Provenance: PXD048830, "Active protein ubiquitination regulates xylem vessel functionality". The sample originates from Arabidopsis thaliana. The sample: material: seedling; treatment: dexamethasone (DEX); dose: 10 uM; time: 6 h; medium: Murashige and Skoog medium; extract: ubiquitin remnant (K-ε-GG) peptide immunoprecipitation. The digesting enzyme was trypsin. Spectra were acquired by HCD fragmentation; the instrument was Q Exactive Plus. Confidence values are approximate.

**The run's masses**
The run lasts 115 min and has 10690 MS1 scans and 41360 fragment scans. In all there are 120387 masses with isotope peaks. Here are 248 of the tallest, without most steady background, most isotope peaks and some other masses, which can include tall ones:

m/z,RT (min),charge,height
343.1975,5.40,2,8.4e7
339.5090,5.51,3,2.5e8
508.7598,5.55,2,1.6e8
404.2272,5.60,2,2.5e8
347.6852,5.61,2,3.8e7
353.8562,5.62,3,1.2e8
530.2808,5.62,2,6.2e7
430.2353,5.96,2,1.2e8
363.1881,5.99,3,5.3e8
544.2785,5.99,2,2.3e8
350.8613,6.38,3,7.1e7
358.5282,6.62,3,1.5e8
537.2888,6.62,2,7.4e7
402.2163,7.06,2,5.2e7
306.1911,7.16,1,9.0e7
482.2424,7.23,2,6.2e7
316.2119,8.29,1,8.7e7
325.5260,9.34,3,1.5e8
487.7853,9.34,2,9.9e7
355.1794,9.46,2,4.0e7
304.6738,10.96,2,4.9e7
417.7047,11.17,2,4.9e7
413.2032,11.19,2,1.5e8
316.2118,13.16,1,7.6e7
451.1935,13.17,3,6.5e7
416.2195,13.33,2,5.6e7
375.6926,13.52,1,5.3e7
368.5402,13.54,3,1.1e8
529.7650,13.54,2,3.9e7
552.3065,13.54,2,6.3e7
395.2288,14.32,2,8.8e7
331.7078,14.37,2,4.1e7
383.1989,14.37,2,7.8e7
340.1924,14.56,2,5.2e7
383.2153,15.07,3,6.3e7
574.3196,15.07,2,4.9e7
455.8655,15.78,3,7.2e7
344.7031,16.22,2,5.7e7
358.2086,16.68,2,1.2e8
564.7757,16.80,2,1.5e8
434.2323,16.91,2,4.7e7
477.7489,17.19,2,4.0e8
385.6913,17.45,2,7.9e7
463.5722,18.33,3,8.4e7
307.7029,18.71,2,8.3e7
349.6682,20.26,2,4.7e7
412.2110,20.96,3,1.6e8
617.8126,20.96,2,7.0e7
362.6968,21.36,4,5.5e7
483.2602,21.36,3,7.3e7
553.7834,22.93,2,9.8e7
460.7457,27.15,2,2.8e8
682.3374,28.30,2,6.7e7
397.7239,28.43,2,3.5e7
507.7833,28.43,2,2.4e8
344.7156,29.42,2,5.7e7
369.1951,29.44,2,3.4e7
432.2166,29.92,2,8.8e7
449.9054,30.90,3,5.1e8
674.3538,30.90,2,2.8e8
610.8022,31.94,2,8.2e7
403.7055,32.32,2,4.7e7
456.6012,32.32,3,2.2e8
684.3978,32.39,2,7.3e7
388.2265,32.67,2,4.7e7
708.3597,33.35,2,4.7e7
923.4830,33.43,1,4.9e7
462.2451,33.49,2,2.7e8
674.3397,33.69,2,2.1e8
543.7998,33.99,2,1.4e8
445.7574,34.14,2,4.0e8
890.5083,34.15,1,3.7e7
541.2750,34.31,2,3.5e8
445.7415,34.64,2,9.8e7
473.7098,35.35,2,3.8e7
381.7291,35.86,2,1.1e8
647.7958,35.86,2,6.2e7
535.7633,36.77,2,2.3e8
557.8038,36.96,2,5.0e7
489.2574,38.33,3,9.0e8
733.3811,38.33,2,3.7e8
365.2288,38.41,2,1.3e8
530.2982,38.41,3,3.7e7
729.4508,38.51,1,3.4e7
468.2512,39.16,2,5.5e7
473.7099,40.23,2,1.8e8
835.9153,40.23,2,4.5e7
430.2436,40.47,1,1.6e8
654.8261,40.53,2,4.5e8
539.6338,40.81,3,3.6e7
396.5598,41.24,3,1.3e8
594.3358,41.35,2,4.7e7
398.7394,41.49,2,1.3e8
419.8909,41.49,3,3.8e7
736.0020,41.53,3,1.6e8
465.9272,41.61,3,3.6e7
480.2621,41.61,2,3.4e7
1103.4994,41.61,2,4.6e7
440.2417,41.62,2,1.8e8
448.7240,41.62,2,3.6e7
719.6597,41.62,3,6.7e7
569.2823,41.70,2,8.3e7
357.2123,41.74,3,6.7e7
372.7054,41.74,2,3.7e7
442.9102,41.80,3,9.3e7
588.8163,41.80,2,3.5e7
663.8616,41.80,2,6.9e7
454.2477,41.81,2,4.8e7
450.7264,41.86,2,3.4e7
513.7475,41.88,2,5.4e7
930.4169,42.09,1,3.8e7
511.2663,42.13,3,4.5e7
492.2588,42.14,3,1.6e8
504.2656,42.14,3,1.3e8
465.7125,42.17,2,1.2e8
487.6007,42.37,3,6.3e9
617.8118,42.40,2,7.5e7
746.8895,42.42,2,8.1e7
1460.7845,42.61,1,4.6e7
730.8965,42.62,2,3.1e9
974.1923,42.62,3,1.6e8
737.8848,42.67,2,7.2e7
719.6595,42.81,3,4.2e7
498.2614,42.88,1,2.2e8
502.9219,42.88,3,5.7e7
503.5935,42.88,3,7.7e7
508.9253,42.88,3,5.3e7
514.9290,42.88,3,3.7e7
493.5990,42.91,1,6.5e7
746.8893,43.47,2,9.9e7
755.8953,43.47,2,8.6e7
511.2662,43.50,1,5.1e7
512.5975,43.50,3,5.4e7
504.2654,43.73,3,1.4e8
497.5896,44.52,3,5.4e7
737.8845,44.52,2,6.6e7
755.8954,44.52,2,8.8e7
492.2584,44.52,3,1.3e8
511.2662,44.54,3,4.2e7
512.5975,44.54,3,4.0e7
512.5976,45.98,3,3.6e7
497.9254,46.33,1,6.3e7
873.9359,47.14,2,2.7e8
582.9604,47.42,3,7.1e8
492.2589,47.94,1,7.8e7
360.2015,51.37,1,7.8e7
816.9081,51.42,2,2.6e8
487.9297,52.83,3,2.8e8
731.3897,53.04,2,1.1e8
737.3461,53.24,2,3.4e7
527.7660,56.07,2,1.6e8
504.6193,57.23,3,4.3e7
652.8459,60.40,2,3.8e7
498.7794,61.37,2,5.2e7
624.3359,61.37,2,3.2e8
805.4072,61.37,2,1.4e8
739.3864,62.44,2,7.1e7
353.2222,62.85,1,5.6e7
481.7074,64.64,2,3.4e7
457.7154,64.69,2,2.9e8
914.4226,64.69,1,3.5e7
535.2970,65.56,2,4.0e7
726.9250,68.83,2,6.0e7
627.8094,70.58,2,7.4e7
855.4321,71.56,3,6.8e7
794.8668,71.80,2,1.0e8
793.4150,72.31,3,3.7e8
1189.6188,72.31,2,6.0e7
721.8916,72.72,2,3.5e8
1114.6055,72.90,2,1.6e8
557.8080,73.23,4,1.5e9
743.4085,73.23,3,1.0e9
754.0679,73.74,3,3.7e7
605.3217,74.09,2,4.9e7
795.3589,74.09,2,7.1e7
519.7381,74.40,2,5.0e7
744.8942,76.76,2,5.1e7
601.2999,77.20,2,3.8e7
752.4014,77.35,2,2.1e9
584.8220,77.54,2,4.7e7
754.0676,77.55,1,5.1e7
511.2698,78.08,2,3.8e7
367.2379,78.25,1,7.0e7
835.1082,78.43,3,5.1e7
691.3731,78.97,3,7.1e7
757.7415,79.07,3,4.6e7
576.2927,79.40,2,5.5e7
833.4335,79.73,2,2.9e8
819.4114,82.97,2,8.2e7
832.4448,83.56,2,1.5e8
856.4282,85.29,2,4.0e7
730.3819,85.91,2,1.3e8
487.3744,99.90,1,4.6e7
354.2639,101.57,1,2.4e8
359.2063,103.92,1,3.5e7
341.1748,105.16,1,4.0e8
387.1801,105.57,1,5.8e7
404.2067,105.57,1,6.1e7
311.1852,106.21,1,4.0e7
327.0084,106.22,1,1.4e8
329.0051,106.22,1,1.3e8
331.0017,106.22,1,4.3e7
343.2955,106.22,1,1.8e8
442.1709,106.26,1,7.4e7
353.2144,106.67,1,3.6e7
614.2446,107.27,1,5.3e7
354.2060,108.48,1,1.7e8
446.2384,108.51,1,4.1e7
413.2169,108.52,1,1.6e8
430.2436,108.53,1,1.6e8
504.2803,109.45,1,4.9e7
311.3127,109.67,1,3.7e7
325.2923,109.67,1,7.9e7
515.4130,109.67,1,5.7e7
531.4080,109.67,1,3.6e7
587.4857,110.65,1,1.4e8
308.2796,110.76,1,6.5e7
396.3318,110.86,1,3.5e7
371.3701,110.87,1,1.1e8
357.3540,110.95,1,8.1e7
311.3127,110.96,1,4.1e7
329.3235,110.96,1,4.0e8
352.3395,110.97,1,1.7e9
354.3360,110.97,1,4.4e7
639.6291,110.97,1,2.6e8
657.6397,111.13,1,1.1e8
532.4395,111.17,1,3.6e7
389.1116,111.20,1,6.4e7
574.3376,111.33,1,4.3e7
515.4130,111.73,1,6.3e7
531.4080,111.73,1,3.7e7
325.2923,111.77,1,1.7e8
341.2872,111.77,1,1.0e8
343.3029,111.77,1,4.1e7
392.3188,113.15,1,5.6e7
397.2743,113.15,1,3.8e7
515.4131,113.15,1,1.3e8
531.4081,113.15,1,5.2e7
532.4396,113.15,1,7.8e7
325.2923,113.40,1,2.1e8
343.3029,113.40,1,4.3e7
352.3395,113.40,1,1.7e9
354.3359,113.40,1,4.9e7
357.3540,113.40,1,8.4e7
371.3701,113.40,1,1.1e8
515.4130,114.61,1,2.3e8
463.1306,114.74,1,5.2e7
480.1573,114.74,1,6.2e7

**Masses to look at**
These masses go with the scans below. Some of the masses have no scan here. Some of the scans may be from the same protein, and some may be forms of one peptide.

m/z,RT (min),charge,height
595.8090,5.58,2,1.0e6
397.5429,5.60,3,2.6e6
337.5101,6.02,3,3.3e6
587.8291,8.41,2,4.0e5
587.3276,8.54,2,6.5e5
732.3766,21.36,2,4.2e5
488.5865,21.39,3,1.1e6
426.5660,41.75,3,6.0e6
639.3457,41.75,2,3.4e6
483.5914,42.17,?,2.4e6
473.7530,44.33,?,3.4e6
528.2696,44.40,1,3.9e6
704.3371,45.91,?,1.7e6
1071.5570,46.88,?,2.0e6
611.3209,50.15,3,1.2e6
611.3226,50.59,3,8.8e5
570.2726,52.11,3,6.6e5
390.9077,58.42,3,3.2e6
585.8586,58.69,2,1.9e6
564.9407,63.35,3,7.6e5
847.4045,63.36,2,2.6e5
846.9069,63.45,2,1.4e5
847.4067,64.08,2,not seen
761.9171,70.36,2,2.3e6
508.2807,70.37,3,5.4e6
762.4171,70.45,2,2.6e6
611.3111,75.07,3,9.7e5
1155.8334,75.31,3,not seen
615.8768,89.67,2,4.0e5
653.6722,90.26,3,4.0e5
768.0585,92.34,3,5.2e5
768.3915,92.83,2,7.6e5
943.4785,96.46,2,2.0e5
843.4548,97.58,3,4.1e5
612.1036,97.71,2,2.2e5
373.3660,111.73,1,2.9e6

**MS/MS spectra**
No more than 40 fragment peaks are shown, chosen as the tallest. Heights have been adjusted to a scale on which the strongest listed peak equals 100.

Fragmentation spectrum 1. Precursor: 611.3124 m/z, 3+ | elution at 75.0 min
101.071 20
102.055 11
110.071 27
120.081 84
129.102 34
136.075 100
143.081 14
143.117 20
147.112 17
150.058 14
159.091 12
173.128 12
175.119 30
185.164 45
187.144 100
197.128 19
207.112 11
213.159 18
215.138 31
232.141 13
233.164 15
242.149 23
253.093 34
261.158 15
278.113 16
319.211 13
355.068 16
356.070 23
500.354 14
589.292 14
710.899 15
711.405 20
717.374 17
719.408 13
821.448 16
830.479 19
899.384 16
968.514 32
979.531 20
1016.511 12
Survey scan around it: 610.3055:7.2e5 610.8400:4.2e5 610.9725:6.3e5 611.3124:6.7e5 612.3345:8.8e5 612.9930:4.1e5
Marked peaks: no ion series assigned
What it could be: unknown

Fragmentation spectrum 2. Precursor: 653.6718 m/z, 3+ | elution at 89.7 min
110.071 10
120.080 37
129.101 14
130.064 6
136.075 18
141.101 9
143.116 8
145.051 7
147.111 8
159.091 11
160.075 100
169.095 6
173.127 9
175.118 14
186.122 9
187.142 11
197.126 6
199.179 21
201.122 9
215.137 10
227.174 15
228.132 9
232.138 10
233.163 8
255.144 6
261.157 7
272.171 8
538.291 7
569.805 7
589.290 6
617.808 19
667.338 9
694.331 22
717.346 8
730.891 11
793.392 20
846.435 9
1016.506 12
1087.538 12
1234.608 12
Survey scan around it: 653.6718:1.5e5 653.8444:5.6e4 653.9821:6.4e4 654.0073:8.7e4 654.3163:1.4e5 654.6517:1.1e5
Marked peaks: {"Imm-F": 120.080, "a2": 141.101, "b2": 169.095, "y1": 175.118, "y2-NH3": 255.144, "y2": 272.171, "y6": 694.331, "y7": 793.392, "y14^2": 846.435}
What it could be:
- APVDDVIDK(gg)VVSMGFPR: probable, 90%
From: AT5G14540 protein (At5g14540, B9DHK3)

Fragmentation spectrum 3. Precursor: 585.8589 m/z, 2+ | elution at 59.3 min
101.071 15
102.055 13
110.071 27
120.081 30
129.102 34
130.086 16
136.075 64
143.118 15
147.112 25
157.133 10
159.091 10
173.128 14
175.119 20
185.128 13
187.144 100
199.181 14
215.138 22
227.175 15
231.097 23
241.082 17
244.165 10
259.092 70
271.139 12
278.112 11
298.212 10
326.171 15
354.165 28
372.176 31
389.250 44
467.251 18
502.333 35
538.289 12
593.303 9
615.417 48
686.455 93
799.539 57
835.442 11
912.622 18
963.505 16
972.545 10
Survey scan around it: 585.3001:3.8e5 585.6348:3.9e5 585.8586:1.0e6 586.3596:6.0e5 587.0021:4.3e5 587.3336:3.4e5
Marked peaks: {"a1": 102.055, "y1-H2O": 129.102, "y1-NH3": 130.086, "y1": 147.112, "int(LA-CO)": 157.133, "int(LA)": 185.128, "int(IL-CO)": 199.181, "int(IL)": 227.175, "a2": 231.097, "b2-H2O": 241.082, "b2": 259.092, "int(ILA)": 298.212, "b3-H2O": 354.165, "b3": 372.176, "y2": 389.250, "b4-H2O": 467.251, "y3": 502.333, "b5-H2O": 538.289, "y4": 615.417, "y5": 686.455, "y6": 799.539, "y7": 912.622}
What it could be:
- EEILALIK(gg)K: secure, 99%
From: NEDD8-specific protease 1 (NEDP1, Q9LSS7)

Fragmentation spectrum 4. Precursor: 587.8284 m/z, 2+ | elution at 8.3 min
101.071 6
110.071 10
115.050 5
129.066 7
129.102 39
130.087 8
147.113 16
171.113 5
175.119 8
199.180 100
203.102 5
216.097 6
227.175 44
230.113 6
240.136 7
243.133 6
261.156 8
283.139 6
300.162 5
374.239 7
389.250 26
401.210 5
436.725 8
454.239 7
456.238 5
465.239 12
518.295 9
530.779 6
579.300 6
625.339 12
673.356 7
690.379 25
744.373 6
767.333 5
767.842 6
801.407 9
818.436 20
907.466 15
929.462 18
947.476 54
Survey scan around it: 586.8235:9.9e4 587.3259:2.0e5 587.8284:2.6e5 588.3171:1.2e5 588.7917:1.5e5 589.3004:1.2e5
Marked peaks: {"Imm-Q": 101.071, "y1-H2O": 129.102, "y1-NH3": 130.087, "y1": 147.113, "a2": 199.180, "b2": 227.175, "int(QT)": 230.113, "int(IE)": 243.133, "y2": 389.250, "y6-NH3^2": 401.210, "y7-H2O^2": 465.239, "y3": 518.295, "y8^2": 530.779, "y5-NH3": 673.356, "y5": 690.379, "y6-NH3": 801.407, "y6": 818.436, "y7-H2O": 929.462, "y7": 947.476}
What it could be:
- LIEQTAEK(gg)K as its M+1 isotope: secure, 98%
From: Protein FREE1 (FREE1, Q9ASS2)

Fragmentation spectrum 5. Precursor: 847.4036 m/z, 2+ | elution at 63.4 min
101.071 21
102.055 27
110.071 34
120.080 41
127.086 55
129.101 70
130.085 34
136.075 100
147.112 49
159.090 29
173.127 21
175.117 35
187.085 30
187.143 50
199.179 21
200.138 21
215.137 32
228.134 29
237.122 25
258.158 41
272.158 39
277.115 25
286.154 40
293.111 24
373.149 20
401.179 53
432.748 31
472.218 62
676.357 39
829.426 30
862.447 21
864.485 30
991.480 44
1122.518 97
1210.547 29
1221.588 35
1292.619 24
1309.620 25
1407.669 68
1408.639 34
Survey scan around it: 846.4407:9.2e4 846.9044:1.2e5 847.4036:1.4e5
Marked peaks: {"Imm-E": 102.055, "y1-H2O": 129.101, "y1-NH3": 130.085, "y1": 147.112, "Imm-W": 159.090, "a2": 258.158, "b2": 286.154, "int(WDA)": 373.149, "b3": 401.179, "b4": 472.218, "y6": 862.447, "y7": 991.480, "y8": 1122.518, "y9": 1221.588, "y10": 1292.619, "y11": 1407.669}
What it could be:
- VWDAVMENK(gg)DLMK as its M+1 isotope: probable, 90%
From: hypothetical protein (AT9943_LOCUS22167, A0A7G2FI30)

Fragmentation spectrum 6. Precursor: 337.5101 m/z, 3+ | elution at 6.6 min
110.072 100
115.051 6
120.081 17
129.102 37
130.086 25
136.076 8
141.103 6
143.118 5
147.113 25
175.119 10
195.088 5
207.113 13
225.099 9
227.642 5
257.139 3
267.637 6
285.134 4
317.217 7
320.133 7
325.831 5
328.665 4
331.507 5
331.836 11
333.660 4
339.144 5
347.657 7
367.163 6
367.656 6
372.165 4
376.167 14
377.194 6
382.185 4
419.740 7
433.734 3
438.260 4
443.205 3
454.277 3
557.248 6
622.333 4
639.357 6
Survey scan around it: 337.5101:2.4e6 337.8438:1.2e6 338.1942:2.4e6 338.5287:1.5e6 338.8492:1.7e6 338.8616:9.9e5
Marked peaks: {"Imm-H": 110.072, "Imm-F": 120.081, "y1-H2O": 129.102, "y1-NH3": 130.086, "y1": 147.113, "int(HG)": 195.088, "b2": 225.099, "y4^2": 227.642, "y3": 317.217, "precursor-H2O^3": 331.507, "precursor-NH3^3": 331.836, "b6-NH3^2": 339.144, "b6^2": 347.657, "b7-H2O^2": 367.163, "b7-NH3^2": 367.656, "b3": 372.165, "b7^2": 376.167, "b4": 443.205, "y4": 454.277, "b5": 557.248, "y6-NH3": 622.333, "y6": 639.357}
What it could be:
- HSFANHGIK: secure, 99%
From: Dihydrolipoyl dehydrogenase 1, mitochondrial (LPD1, Q9M5K3)

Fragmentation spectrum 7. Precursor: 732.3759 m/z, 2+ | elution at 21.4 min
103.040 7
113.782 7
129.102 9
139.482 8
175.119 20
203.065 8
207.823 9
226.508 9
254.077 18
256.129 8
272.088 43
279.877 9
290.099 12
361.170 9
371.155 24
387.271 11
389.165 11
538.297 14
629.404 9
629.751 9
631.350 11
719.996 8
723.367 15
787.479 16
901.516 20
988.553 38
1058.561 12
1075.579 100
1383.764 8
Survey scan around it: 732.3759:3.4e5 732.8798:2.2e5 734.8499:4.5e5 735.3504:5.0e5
Marked peaks: {"y1": 175.119, "b2": 203.065, "b3-H2O": 272.088, "b3": 290.099, "a4": 361.170, "b4-H2O": 371.155, "y3": 387.271, "b4": 389.165, "y9^2": 538.297, "y4": 629.404, "y11^2": 631.350, "precursor-H2O^2": 723.367, "y6": 787.479, "y7": 901.516, "y8": 988.553, "y9-NH3": 1058.561, "y9": 1075.579}
What it could be:
- DSSVSSNSAK(gg)IVR: secure, 99%
From: Protein FREE1 (FREE1, Q9ASS2)

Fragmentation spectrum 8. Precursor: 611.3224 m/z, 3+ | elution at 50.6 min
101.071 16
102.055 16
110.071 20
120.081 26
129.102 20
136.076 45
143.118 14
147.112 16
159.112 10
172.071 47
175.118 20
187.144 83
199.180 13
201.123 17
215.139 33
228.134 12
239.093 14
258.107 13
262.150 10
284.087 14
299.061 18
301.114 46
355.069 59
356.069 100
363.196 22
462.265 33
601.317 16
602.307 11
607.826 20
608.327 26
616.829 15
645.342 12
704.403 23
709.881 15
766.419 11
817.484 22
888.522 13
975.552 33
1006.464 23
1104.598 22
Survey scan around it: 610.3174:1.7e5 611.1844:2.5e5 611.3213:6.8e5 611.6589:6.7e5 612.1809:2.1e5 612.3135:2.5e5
Marked peaks: {"Imm-Q": 101.071, "Imm-E": 102.055, "b2": 172.071, "y1": 175.118, "y2": 262.150, "b3-NH3": 284.087, "b3": 301.114, "y3": 363.196, "y4": 462.265, "y10-H2O^2": 607.826, "y10-H2O^2 M+1": 608.327, "y10^2": 616.829, "y5": 704.403, "y12^2": 709.881, "y13^2": 766.419, "y6": 817.484, "y7": 888.522, "y8": 975.552, "y9": 1104.598}
What it could be:
- NGEISVQESALK(gg)VTSR: secure, 99%
From: ARM repeat superfamily protein (At1g61350, A0A654EK10)

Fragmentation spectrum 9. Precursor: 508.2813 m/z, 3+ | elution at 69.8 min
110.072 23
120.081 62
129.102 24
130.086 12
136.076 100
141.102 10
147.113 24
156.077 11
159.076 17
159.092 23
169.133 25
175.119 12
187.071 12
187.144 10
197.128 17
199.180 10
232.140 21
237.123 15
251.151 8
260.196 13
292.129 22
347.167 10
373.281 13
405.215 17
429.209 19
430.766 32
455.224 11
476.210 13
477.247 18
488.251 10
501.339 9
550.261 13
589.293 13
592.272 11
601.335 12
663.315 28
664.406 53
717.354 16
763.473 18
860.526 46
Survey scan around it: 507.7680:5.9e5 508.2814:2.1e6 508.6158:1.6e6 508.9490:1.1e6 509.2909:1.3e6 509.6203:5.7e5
Marked peaks: {"y1-H2O": 129.102, "y1-NH3": 130.086, "Imm-Y": 136.076, "y1": 147.113, "a2": 159.076, "int(PV-CO)": 169.133, "b2": 187.071, "y3^2": 187.144, "int(PV)": 197.128, "y2": 260.196, "int(YQ)": 292.129, "y3": 373.281, "int(YQL)": 405.215, "b3": 429.209, "y7^2": 430.766, "int(AK(gg)Y)": 477.247, "int(PVYQ)": 488.251, "y4": 501.339, "b4": 592.272, "int(PVYQL)": 601.335, "b5": 663.315, "y5": 664.406, "y6": 763.473, "y7": 860.526}
What it could be:
- DAK(gg)YAPVYQLLK: secure, 99%
From: Eukaryotic translation initiation factor 3 subunit M (F14P3.15, Q8W4A0)

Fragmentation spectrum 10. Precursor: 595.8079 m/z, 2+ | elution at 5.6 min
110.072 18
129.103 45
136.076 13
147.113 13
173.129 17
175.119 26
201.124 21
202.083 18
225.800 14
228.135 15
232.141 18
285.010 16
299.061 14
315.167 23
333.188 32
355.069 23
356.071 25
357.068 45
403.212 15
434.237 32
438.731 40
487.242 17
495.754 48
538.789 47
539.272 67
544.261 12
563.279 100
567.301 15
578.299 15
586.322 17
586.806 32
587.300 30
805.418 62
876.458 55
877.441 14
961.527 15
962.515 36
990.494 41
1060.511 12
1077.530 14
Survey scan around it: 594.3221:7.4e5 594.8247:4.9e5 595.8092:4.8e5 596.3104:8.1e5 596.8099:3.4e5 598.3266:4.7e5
Marked peaks: {"a2": 173.129, "y1": 175.119, "b2": 201.124, "int(SN)": 202.083, "y2": 232.141, "b3": 315.167, "y3": 333.188, "y6^2": 403.212, "y4": 434.237, "y7^2": 438.731, "y8-NH3^2": 487.242, "y8^2": 495.754, "y9^2": 539.272, "y5": 563.279, "precursor-H2O^2": 586.806, "precursor-NH3^2": 587.300, "y6": 805.418, "y7": 876.458, "y8": 990.494, "y9-NH3": 1060.511, "y9": 1077.530}
What it could be:
- LSNAK(gg)ETTGR: secure, 99%
From: Protein FREE1 (FREE1, Q9ASS2)

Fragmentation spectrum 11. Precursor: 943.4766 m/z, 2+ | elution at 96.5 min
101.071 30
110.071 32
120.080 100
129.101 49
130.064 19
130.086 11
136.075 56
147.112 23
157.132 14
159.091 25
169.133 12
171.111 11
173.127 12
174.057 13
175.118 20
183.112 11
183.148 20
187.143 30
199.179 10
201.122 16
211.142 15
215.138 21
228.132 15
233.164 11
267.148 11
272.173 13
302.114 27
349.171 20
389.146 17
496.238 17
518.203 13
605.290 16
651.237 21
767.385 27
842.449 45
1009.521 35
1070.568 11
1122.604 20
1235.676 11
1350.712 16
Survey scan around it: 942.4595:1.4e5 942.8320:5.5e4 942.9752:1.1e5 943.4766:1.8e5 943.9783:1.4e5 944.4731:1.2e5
Marked peaks: {"Imm-Q": 101.071, "Imm-F": 120.080, "y1-H2O": 129.101, "y1-NH3": 130.086, "y1": 147.112, "b1": 174.057, "b2": 302.114, "y3": 349.171, "b3": 389.146, "y4": 496.238, "b4-H2O": 518.203, "b5": 651.237, "y7": 767.385, "y8": 1009.521, "y9": 1122.604, "y10": 1235.676, "y11": 1350.712}
What it could be:
- (ac)-MQSFDLIK(gg)SALFSDK: secure, 99%
From: AT5G14540 protein (At5g14540, B9DHK3)

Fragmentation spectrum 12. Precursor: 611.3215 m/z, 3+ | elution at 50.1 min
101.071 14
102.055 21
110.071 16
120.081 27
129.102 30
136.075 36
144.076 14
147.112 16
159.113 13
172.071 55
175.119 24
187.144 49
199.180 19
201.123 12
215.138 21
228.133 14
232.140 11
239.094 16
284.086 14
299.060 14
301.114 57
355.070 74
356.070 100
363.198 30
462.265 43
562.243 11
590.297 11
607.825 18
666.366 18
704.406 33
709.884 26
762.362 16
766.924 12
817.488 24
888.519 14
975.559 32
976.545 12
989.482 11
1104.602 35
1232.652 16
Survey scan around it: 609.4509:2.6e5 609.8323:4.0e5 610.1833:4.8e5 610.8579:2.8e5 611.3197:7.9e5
Same precursor as scan 8. Shared peaks include that scan's y3, y4, y5, y6, y7, y8, y9 and y12^2.
Marked peaks: {"Imm-Q": 101.071, "Imm-E": 102.055, "a2": 144.076, "b2": 172.071, "y1": 175.119, "int(IS)": 201.123, "int(VQ)": 228.133, "b3-NH3": 284.086, "b3": 301.114, "y3": 363.198, "y4": 462.265, "y10-H2O^2": 607.825, "y11^2": 666.366, "y5": 704.406, "y12^2": 709.884, "y6": 817.488, "y7": 888.519, "y8": 975.559, "y9": 1104.602, "y10": 1232.652}
What it could be:
- NGEISVQESALK(gg)VTSR: secure, 99%
From: ARM repeat superfamily protein (At1g61350, A0A654EK10)

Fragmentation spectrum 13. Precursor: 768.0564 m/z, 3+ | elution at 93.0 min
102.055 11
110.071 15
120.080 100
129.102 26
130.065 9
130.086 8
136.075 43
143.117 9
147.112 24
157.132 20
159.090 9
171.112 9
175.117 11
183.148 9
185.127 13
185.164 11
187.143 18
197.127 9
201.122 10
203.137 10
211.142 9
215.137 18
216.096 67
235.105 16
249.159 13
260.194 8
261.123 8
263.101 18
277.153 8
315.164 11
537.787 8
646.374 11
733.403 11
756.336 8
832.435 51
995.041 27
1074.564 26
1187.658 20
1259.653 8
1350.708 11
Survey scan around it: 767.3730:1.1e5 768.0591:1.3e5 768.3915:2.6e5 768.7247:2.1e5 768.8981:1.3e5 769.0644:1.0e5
Marked peaks: {"Imm-E": 102.055, "Imm-F": 120.080, "y1-H2O": 129.102, "y1-NH3": 130.086, "Imm-Y": 136.075, "int(GL-CO)": 143.117, "y1": 147.112, "int(GL)": 171.112, "y3^2": 187.143, "a2": 235.105, "y2": 260.194, "b2": 263.101, "y9^2": 537.787, "y6": 646.374, "y8": 832.435, "y9": 1074.564, "y10": 1187.658}
What it could be:
- FDNSYFVELLK(gg)GESEGLLK: probable, 90%
From: L-ascorbate peroxidase 3 (APX3, Q42564)

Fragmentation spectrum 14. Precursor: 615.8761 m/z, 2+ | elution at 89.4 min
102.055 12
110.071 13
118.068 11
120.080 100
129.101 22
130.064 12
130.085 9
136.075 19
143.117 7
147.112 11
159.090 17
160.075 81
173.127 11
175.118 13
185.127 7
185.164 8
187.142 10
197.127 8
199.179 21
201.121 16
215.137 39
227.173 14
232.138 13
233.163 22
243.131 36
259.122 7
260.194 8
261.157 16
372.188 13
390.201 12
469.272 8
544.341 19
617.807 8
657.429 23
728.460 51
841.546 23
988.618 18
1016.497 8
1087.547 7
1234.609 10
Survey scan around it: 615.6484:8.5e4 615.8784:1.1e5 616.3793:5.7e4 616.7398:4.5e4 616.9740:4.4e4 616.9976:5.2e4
Marked peaks: {"a1": 102.055, "Imm-F": 120.080, "y1-H2O": 129.101, "y1-NH3": 130.085, "y1": 147.112, "int(LA)": 185.127, "a2": 215.137, "int(LF-CO)": 233.163, "b2": 243.131, "y2": 260.194, "int(LF)": 261.157, "b3-H2O": 372.188, "b3": 390.201, "y5": 544.341, "y6": 657.429, "y7": 728.460, "y8": 841.546, "y9": 988.618}
What it could be:
- ELFLAIANVLK: secure, 99%
From: Eukaryotic translation initiation factor 3 subunit M (F14P3.15, Q8W4A0)

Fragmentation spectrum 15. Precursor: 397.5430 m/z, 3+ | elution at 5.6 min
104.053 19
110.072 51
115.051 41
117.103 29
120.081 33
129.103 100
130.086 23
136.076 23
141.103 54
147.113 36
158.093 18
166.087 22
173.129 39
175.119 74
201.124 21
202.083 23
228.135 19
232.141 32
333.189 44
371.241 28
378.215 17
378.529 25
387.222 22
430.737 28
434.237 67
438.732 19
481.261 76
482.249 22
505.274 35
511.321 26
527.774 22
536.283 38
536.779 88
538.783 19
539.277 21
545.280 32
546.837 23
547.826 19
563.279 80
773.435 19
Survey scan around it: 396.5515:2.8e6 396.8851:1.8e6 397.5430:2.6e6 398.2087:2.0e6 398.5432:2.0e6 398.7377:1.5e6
The same neutral mass as scan 10, in a different charge state and at about the same time. Shared peaks include scan 10's b2, y1, y2, y3, y4, y5 and y7^2.
Marked peaks: {"y1-NH3": 158.093, "a2": 173.129, "y1": 175.119, "b2": 201.124, "y2": 232.141, "y3": 333.189, "y4": 434.237, "y7^2": 438.732, "y5": 563.279}
What it could be:
- LSNAK(gg)ETTGR: secure, 99%
From: Protein FREE1 (FREE1, Q9ASS2)

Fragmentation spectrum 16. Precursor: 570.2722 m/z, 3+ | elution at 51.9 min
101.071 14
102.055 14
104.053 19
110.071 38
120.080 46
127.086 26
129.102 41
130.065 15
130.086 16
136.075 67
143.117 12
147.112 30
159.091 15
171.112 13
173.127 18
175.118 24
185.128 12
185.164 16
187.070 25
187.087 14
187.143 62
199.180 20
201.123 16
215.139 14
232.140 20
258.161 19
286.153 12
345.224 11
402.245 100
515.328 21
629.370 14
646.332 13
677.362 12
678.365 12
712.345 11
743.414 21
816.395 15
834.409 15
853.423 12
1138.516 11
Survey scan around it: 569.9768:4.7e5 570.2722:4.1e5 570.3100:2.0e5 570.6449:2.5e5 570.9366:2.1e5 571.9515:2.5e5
Marked peaks: {"Imm-E": 102.055, "Imm-M": 104.053, "y1-H2O": 129.102, "y1-NH3": 130.086, "y1": 147.112, "Imm-W": 159.091, "a2": 258.161, "b2": 286.153, "y11^2": 712.345, "y8": 1138.516}
What it could be:
- VWDAVMENK(gg)DLM(ox)K: uncertain, 50%
- VWDAVM(ox)ENK(gg)DLMK: uncertain, 40%
From: hypothetical protein (AT9943_LOCUS22167, A0A7G2FI30)

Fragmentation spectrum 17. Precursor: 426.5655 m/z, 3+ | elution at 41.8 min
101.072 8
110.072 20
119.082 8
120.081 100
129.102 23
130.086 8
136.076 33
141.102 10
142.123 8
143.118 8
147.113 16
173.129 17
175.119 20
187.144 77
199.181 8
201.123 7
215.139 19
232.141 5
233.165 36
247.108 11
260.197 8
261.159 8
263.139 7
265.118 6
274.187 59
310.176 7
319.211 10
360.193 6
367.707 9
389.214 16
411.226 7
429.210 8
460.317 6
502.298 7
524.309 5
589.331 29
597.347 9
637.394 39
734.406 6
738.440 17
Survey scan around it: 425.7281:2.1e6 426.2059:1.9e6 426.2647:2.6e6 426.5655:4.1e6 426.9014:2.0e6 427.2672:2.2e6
Marked peaks: {"Imm-F": 120.081, "y1": 175.119, "a2": 233.165, "b2": 261.159, "y2": 274.187, "y3": 389.214, "b4-H2O": 429.210, "y4": 502.298, "y5": 589.331}
What it could be:
- FLDAK(gg)SIDVR: secure, 99%
From: ARM repeat superfamily protein (At1g61350, A0A654EK10)

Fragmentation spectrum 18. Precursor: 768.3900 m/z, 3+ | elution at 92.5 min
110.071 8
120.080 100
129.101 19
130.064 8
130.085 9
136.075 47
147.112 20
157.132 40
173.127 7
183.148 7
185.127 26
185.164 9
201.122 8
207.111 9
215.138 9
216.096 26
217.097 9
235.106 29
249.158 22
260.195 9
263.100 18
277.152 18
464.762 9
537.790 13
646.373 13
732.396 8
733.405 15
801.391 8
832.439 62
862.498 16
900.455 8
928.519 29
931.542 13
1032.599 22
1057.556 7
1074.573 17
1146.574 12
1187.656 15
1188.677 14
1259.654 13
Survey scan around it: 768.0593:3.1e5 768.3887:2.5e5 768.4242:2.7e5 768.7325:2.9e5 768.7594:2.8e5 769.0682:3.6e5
Marked peaks: {"Imm-F": 120.080, "y1-H2O": 129.101, "y1-NH3": 130.085, "Imm-Y": 136.075, "y1": 147.112, "a2": 235.106, "y2": 260.195, "b2": 263.100, "y9^2": 537.790, "y6": 646.373, "y8": 832.439, "y9-NH3": 1057.556, "y9": 1074.573, "y10": 1187.656}
What it could be:
- FDNSYFVELLK(gg)GESEGLLK as its M+1 isotope: favoured, 70%
- FDN(deam)SYFVELLK(gg)GESEGLLK: outside chance, 15%
From: L-ascorbate peroxidase 3 (APX3, Q42564)

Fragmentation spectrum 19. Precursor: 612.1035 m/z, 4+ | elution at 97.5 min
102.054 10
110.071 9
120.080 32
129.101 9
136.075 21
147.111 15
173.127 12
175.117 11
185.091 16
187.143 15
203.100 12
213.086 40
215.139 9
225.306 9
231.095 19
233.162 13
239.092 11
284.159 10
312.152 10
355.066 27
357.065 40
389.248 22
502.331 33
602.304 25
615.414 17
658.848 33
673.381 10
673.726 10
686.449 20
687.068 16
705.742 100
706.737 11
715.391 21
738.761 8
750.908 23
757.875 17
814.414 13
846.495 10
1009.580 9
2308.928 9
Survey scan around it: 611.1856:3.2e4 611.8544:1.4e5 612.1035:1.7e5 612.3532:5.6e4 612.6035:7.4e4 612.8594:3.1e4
Marked peaks: {"a1": 102.054, "Imm-H": 110.071, "y1-H2O": 129.101, "y1": 147.111, "a2": 203.100, "b2-H2O": 213.086, "b2": 231.095, "b3-H2O": 312.152, "y2": 389.248, "y3": 502.331, "y4": 615.414, "y5": 686.449, "y17^3": 705.742, "y18^3": 738.761, "b13-H2O^2": 757.875, "b14-H2O^2": 814.414, "y16^2": 1009.580}
What it could be:
- ETVPDLVNHLREEILALIK(gg)K as its M+1 isotope: probable, 90%
From: NEDD8-specific protease 1 (NEDP1, Q9LSS7)

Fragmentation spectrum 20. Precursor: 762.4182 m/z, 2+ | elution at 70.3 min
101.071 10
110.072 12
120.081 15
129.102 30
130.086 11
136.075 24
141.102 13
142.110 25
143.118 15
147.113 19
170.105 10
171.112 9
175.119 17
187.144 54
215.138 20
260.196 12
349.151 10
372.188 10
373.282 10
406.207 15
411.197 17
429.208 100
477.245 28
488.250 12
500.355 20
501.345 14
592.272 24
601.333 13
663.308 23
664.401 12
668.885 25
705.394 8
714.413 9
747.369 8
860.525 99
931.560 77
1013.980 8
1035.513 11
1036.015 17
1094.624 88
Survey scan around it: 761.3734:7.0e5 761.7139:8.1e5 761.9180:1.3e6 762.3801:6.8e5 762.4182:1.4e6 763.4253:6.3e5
Marked peaks: {"Imm-Q": 101.071, "y1-H2O": 129.102, "y1-NH3": 130.086, "Imm-Y": 136.075, "y1": 147.113, "y2": 260.196, "y3": 373.282, "int(K(gg)Y)": 406.207, "b3-H2O": 411.197, "b3": 429.208, "int(AK(gg)Y)": 477.245, "int(PVYQ)": 488.250, "b4": 592.272, "int(PVYQL)": 601.333, "b5": 663.308, "y5": 664.401, "y10^2": 668.885, "int(PVYQLL)": 714.413, "y7": 860.525, "y8": 931.560, "y9": 1094.624}
What it could be:
- DAK(gg)YAPVYQLLK as its M+1 isotope: secure, 99%
From: Eukaryotic translation initiation factor 3 subunit M (F14P3.15, Q8W4A0)

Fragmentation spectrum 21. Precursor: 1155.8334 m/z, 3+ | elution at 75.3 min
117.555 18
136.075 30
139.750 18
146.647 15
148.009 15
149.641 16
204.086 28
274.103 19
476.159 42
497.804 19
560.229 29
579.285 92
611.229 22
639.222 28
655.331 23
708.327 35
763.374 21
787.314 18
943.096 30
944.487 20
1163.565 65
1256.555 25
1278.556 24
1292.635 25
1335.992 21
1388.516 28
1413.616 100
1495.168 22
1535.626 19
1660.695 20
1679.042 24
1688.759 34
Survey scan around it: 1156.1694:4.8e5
Marked peaks: {"Imm-Y": 136.075, "int(SGE)": 274.103, "b5": 476.159, "int(PAFED)": 560.229, "y5": 579.285, "a6": 611.229, "b6": 639.222, "y6": 708.327, "y13^2": 763.374, "y10": 1163.565, "y25^2": 1413.616, "y26^2": 1495.168}
What it could be:
- SDSGEYPAFEDSYGDGVYAYQGGK(gg)VEPYGSR as its M+1 isotope: uncertain, 60%
- something else: uncertain, 40%
From: Protein FREE1 (FREE1, Q9ASS2), if the peptide is right

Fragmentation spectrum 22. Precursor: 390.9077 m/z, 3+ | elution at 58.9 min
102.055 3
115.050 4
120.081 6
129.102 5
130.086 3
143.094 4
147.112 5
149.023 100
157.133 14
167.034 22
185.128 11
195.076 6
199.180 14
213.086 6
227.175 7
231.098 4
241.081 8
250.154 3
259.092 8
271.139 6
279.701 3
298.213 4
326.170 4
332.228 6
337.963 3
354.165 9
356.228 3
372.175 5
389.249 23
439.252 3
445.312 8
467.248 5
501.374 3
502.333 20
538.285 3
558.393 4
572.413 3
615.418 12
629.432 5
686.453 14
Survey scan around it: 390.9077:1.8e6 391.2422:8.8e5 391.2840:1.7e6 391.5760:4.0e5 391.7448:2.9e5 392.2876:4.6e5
Same neutral mass as scan 3, in a different charge state and at about the same time. Shared peaks include scan 3's b2, b3, y1, y2, y3, y4 and y5.
Marked peaks: {"a1": 102.055, "y1-H2O": 129.102, "y1-NH3": 130.086, "y1": 147.112, "a2": 231.098, "b2-H2O": 241.081, "b2": 259.092, "int(ILA)": 298.213, "b3-H2O": 354.165, "b3": 372.175, "y2": 389.249, "b4-H2O": 467.248, "y3": 502.333, "b5-H2O": 538.285, "y4": 615.418, "y5": 686.453}
What it could be:
- EEILALIK(gg)K: secure, 99%
From: NEDD8-specific protease 1 (NEDP1, Q9LSS7)

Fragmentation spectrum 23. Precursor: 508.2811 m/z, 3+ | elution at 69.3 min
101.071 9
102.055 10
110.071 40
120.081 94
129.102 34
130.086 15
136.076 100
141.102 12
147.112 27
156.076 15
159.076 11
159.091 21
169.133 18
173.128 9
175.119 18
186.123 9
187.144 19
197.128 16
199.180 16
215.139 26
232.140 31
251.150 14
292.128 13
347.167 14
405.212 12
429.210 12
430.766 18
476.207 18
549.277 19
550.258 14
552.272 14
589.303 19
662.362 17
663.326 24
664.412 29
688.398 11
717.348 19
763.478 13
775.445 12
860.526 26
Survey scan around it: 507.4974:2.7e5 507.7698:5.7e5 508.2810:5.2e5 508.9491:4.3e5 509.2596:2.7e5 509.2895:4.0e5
Same precursor as scan 9. Shared peaks include that scan's b3, y1, y3^2, y5, y6, y7 and y7^2.
Marked peaks: {"Imm-Q": 101.071, "y1-H2O": 129.102, "y1-NH3": 130.086, "Imm-Y": 136.076, "y1": 147.112, "a2": 159.076, "y3^2": 187.144, "int(YQL)": 405.212, "b3": 429.210, "y7^2": 430.766, "y5": 664.412, "y6": 763.478, "y7": 860.526}
What it could be:
- DAK(gg)YAPVYQLLK: secure, 99%
From: Eukaryotic translation initiation factor 3 subunit M (F14P3.15, Q8W4A0)

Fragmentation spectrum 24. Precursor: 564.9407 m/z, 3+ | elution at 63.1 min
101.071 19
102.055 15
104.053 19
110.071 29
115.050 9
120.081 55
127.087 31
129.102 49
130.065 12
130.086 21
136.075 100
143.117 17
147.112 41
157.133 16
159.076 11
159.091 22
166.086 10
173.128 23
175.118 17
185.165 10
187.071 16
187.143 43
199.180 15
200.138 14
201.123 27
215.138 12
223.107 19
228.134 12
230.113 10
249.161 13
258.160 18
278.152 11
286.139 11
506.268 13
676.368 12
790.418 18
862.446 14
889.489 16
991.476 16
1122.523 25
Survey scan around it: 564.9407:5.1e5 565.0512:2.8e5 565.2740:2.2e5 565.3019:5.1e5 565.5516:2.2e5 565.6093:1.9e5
Marked peaks: {"Imm-E": 102.055, "Imm-M": 104.053, "y1-H2O": 129.102, "y1-NH3": 130.086, "y1": 147.112, "Imm-W": 159.091, "a2": 258.160, "y2": 278.152, "int(DAV)": 286.139, "y4": 506.268, "y6": 862.446, "y7": 991.476, "y8": 1122.523}
What it could be:
- VWDAVMENK(gg)DLMK: secure, 99%
From: hypothetical protein (AT9943_LOCUS22167, A0A7G2FI30)

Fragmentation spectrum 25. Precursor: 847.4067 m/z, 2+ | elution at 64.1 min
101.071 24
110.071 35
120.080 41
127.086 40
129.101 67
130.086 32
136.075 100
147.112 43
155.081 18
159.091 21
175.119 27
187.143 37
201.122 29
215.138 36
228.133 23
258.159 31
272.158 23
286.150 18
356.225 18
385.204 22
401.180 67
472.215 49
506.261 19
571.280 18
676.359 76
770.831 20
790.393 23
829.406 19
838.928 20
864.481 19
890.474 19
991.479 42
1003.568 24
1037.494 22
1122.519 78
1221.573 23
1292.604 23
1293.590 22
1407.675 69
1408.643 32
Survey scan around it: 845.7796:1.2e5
Marked peaks: {"y1-H2O": 129.101, "y1-NH3": 130.086, "y1": 147.112, "Imm-W": 159.091, "a2": 258.159, "b2": 286.150, "b3": 401.180, "b4": 472.215, "y4": 506.261, "b5": 571.280, "y7": 991.479, "y8": 1122.519, "y9": 1221.573, "y10": 1292.604, "y11": 1407.675}
What it could be:
- VWDAVMENK(gg)DLMK as its M+1 isotope: secure, 99%
From: hypothetical protein (AT9943_LOCUS22167, A0A7G2FI30)

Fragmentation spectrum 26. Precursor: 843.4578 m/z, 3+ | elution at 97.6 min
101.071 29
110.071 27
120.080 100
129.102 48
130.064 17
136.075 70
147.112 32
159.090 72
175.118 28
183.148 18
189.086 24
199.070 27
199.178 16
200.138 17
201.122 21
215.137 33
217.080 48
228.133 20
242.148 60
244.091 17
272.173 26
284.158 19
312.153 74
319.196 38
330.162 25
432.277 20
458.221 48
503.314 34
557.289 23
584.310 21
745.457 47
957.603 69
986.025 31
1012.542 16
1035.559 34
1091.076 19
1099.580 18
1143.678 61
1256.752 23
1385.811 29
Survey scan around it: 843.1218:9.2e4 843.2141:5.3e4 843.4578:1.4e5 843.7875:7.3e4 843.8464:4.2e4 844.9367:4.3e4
Marked peaks: {"Imm-Q": 101.071, "y1-H2O": 129.102, "y1": 147.112, "Imm-W": 159.090, "a2": 189.086, "b2-H2O": 199.070, "y2-H2O": 200.138, "y2-NH3": 201.122, "int(TL)": 215.137, "b2": 217.080, "int(QV)": 228.133, "int(LQ)": 242.148, "int(NE)": 244.091, "b3-H2O": 312.153, "y3": 319.196, "b3": 330.162, "y4": 432.277, "b4": 458.221, "y5": 503.314, "b5": 557.289, "y6": 745.457, "y8": 957.603, "y16^2": 986.025, "y17^2": 1035.559, "y18-NH3^2": 1091.076, "y18^2": 1099.580, "y9": 1143.678, "y10": 1256.752, "y11": 1385.811}
What it could be:
- DTLQVNEQDVELWIVK(gg)AITAK as its M+1 isotope: secure, 99%
From: Eukaryotic translation initiation factor 3 subunit M (F14P3.15, Q8W4A0)

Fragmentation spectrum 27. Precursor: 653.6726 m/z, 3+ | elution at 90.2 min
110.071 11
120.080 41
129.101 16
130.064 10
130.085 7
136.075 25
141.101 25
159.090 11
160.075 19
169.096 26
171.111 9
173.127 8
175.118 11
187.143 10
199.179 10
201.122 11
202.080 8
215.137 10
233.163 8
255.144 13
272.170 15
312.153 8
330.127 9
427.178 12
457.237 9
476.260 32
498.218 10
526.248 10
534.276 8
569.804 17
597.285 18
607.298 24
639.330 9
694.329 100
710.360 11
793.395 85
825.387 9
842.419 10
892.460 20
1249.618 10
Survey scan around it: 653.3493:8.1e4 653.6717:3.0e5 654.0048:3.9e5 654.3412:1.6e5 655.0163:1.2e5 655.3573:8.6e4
Same precursor as scan 2. Recurring here: that scan's b2, y1, y2, y6 and y7.
Marked peaks: {"Imm-F": 120.080, "a2": 141.101, "b2": 169.096, "y1": 175.118, "y2-NH3": 255.144, "y2": 272.170, "int(PVD)": 312.153, "int(VDD)": 330.127, "int(PVDD)": 427.178, "int(DK(gg)V)": 457.237, "y4": 476.260, "b5": 498.218, "int(PVDDV)": 526.248, "b9^2": 534.276, "b6": 597.285, "y5": 607.298, "int(PVDDVI)": 639.330, "y6": 694.329, "b7": 710.360, "y7": 793.395, "b8": 825.387, "y8": 892.460, "y10": 1249.618}
What it could be:
- APVDDVIDK(gg)VVSMGFPR: secure, 99%
From: AT5G14540 protein (At5g14540, B9DHK3)

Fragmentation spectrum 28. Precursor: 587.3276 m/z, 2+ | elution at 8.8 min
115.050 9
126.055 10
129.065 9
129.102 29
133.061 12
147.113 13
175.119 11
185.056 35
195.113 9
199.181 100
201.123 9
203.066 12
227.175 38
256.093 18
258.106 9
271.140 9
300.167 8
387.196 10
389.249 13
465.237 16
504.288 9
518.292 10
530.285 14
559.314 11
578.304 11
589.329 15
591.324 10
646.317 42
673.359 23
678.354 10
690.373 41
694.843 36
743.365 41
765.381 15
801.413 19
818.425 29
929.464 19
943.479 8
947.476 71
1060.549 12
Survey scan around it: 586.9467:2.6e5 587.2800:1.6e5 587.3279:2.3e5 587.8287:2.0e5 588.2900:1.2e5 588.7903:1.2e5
Marked peaks: {"y1-H2O": 129.102, "y1": 147.113, "a2": 199.181, "b2": 227.175, "int(EQ)": 258.106, "y2": 389.249, "y7-H2O^2": 465.237, "y3": 518.292, "y4": 589.329, "y5": 690.373, "y6-NH3": 801.413, "y7-H2O": 929.464, "y7": 947.476}
What it could be:
- LIEQTAEK(gg)K: secure, 99%
From: Protein FREE1 (FREE1, Q9ASS2)

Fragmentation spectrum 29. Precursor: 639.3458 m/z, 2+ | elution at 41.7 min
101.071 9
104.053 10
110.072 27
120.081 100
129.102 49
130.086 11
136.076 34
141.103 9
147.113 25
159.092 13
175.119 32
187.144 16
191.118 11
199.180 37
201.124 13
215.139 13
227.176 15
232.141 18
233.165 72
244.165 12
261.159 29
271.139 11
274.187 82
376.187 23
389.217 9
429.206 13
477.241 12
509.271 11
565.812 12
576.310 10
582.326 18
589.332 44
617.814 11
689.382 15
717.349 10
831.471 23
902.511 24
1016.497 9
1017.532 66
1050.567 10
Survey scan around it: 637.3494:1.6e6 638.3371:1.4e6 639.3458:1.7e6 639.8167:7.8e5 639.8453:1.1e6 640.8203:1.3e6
Same neutral mass as scan 17, in a different charge state and at about the same time. Recurring here: that scan's b2, y1, y2, y3 and y5.
Marked peaks: {"Imm-F": 120.081, "y1": 175.119, "int(SI)": 201.124, "a2": 233.165, "b2": 261.159, "y2": 274.187, "b3": 376.187, "y3": 389.217, "y8^2": 509.271, "y9^2": 565.812, "y5": 589.332, "y6": 831.471, "y7": 902.511, "y8": 1017.532}
What it could be:
- FLDAK(gg)SIDVR: secure, 99%
From: ARM repeat superfamily protein (At1g61350, A0A654EK10)

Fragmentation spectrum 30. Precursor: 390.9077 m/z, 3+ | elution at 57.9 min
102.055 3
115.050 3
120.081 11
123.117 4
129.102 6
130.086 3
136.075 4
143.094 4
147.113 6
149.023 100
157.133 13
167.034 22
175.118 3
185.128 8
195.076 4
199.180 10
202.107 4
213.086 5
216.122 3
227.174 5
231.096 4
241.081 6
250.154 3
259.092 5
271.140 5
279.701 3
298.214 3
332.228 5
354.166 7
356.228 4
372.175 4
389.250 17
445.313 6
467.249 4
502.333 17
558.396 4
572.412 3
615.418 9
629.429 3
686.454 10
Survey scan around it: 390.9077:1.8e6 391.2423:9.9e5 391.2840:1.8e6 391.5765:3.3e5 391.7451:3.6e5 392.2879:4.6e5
Same precursor as scan 22. Recurring here: that scan's b2, b3, y1, y2, y3, y4 and y5.
Marked peaks: {"a1": 102.055, "y1-H2O": 129.102, "y1-NH3": 130.086, "y1": 147.113, "a2": 231.096, "b2-H2O": 241.081, "b2": 259.092, "int(ILA)": 298.214, "b3-H2O": 354.166, "b3": 372.175, "y2": 389.250, "b4-H2O": 467.249, "y3": 502.333, "y4": 615.418, "y5": 686.454}
What it could be:
- EEILALIK(gg)K: secure, 99%
From: NEDD8-specific protease 1 (NEDP1, Q9LSS7)

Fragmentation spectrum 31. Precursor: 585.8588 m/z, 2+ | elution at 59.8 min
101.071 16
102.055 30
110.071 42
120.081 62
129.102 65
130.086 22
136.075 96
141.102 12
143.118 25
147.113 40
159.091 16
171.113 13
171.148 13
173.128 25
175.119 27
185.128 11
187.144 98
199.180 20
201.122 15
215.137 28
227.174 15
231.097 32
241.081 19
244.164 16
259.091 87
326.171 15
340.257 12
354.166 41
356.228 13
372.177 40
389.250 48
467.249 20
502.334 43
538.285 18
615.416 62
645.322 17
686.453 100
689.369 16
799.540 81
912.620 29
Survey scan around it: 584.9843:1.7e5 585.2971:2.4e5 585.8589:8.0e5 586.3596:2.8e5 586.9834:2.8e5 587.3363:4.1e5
Same precursor as scan 3. Recurring here: scan 3's b3, y1, y2, y3, y4, y5, y6 and y7.
Marked peaks: {"a1": 102.055, "y1-H2O": 129.102, "y1-NH3": 130.086, "y1": 147.113, "int(LA)": 185.128, "int(IL-CO)": 199.180, "int(IL)": 227.174, "a2": 231.097, "b2-H2O": 241.081, "b2": 259.091, "b3-H2O": 354.166, "int(IK(gg))": 356.228, "b3": 372.177, "y2": 389.250, "b4-H2O": 467.249, "y3": 502.334, "b5-H2O": 538.285, "y4": 615.416, "y5": 686.453, "y6": 799.540, "y7": 912.620}
What it could be:
- EEILALIK(gg)K: secure, 99%
From: NEDD8-specific protease 1 (NEDP1, Q9LSS7)

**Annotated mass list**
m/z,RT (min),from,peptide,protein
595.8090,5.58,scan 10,LSNAK(gg)ETTGR,FREE1
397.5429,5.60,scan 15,LSNAK(gg)ETTGR,FREE1
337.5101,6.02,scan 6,HSFANHGIK,LPD1
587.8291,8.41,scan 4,LIEQTAEK(gg)K as its M+1 isotope,FREE1
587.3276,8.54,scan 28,LIEQTAEK(gg)K,FREE1
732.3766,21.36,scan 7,DSSVSSNSAK(gg)IVR,FREE1
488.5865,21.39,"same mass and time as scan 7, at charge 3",DSSVSSNSAK(gg)IVR,FREE1
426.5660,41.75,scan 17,FLDAK(gg)SIDVR,ARM repeat superfamily protein (A0A654EK10)
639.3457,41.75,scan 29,FLDAK(gg)SIDVR,ARM repeat superfamily protein (A0A654EK10)
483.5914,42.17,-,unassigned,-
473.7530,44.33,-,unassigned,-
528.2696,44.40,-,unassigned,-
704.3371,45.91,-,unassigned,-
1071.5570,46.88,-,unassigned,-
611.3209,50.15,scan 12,NGEISVQESALK(gg)VTSR,ARM repeat superfamily protein (A0A654EK10)
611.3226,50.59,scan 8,NGEISVQESALK(gg)VTSR,ARM repeat superfamily protein (A0A654EK10)
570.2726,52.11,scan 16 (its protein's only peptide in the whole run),VWDAVMENK(gg)DLM(ox)K (site uncertain),hypothetical protein (A0A7G2FI30) (rests on one peptide)
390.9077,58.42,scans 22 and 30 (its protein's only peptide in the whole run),EEILALIK(gg)K,NEDP1 (rests on one peptide)
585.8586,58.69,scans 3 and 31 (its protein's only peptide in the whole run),EEILALIK(gg)K,NEDP1 (rests on one peptide)
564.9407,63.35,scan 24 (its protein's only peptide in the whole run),VWDAVMENK(gg)DLMK,hypothetical protein (A0A7G2FI30) (rests on one peptide)
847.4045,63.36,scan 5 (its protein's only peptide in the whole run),VWDAVMENK(gg)DLMK as its M+1 isotope,hypothetical protein (A0A7G2FI30) (rests on one peptide)
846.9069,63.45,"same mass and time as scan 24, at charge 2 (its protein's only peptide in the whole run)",VWDAVMENK(gg)DLMK,hypothetical protein (A0A7G2FI30) (rests on one peptide)
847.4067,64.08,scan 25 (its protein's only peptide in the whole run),VWDAVMENK(gg)DLMK as its M+1 isotope,hypothetical protein (A0A7G2FI30) (rests on one peptide)
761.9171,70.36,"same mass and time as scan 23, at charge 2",DAK(gg)YAPVYQLLK,F14P3.15
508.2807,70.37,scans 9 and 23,DAK(gg)YAPVYQLLK,F14P3.15
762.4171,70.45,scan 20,DAK(gg)YAPVYQLLK as its M+1 isotope,F14P3.15
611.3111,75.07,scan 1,unassigned,-
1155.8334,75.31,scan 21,SDSGEYPAFEDSYGDGVYAYQGGK(gg)VEPYGSR as its M+1 isotope (uncertain),"FREE1, if the peptide is right"
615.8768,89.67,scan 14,ELFLAIANVLK,F14P3.15
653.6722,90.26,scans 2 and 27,APVDDVIDK(gg)VVSMGFPR,AT5G14540 protein (B9DHK3)
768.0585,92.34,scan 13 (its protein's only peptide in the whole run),FDNSYFVELLK(gg)GESEGLLK,APX3 (rests on one peptide)
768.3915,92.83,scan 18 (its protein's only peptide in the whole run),FDNSYFVELLK(gg)GESEGLLK as its M+1 isotope (uncertain),APX3 (rests on one peptide)
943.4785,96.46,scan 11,(ac)-MQSFDLIK(gg)SALFSDK,AT5G14540 protein (B9DHK3)
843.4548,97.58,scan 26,DTLQVNEQDVELWIVK(gg)AITAK as its M+1 isotope,F14P3.15
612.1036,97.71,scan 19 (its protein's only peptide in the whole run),ETVPDLVNHLREEILALIK(gg)K as its M+1 isotope,NEDP1 (rests on one peptide)
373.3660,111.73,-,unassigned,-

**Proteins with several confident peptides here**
- Scans 2, 11 and 27: 2 peptides of AT5G14540 protein (At5g14540, B9DHK3). These scans cover residues 1-15 and 481-497 of its 547 residues.
- Scans 3, 19, 22, 30 and 31: 2 peptides of NEDD8-specific protease 1 (NEDP1, Q9LSS7). These scans cover residues 199-218 of its 226 residues.
- Scans 4, 7, 10, 15 and 28: 3 peptides of Protein FREE1 (FREE1, Q9ASS2). These scans cover residues 286-298, 424-432 and 518-527 of its 601 residues. Scan 21 may belong here too.
- Scans 8, 12, 17 and 29: 2 peptides of ARM repeat superfamily protein (At1g61350, A0A654EK10). These scans cover residues 414-429 and 453-462 of its 573 residues.
- Scans 9, 14, 20, 23 and 26: 3 peptides of Eukaryotic translation initiation factor 3 subunit M (F14P3.15, Q8W4A0). These scans cover residues 178-188, 253-264 and 322-342 of its 417 residues.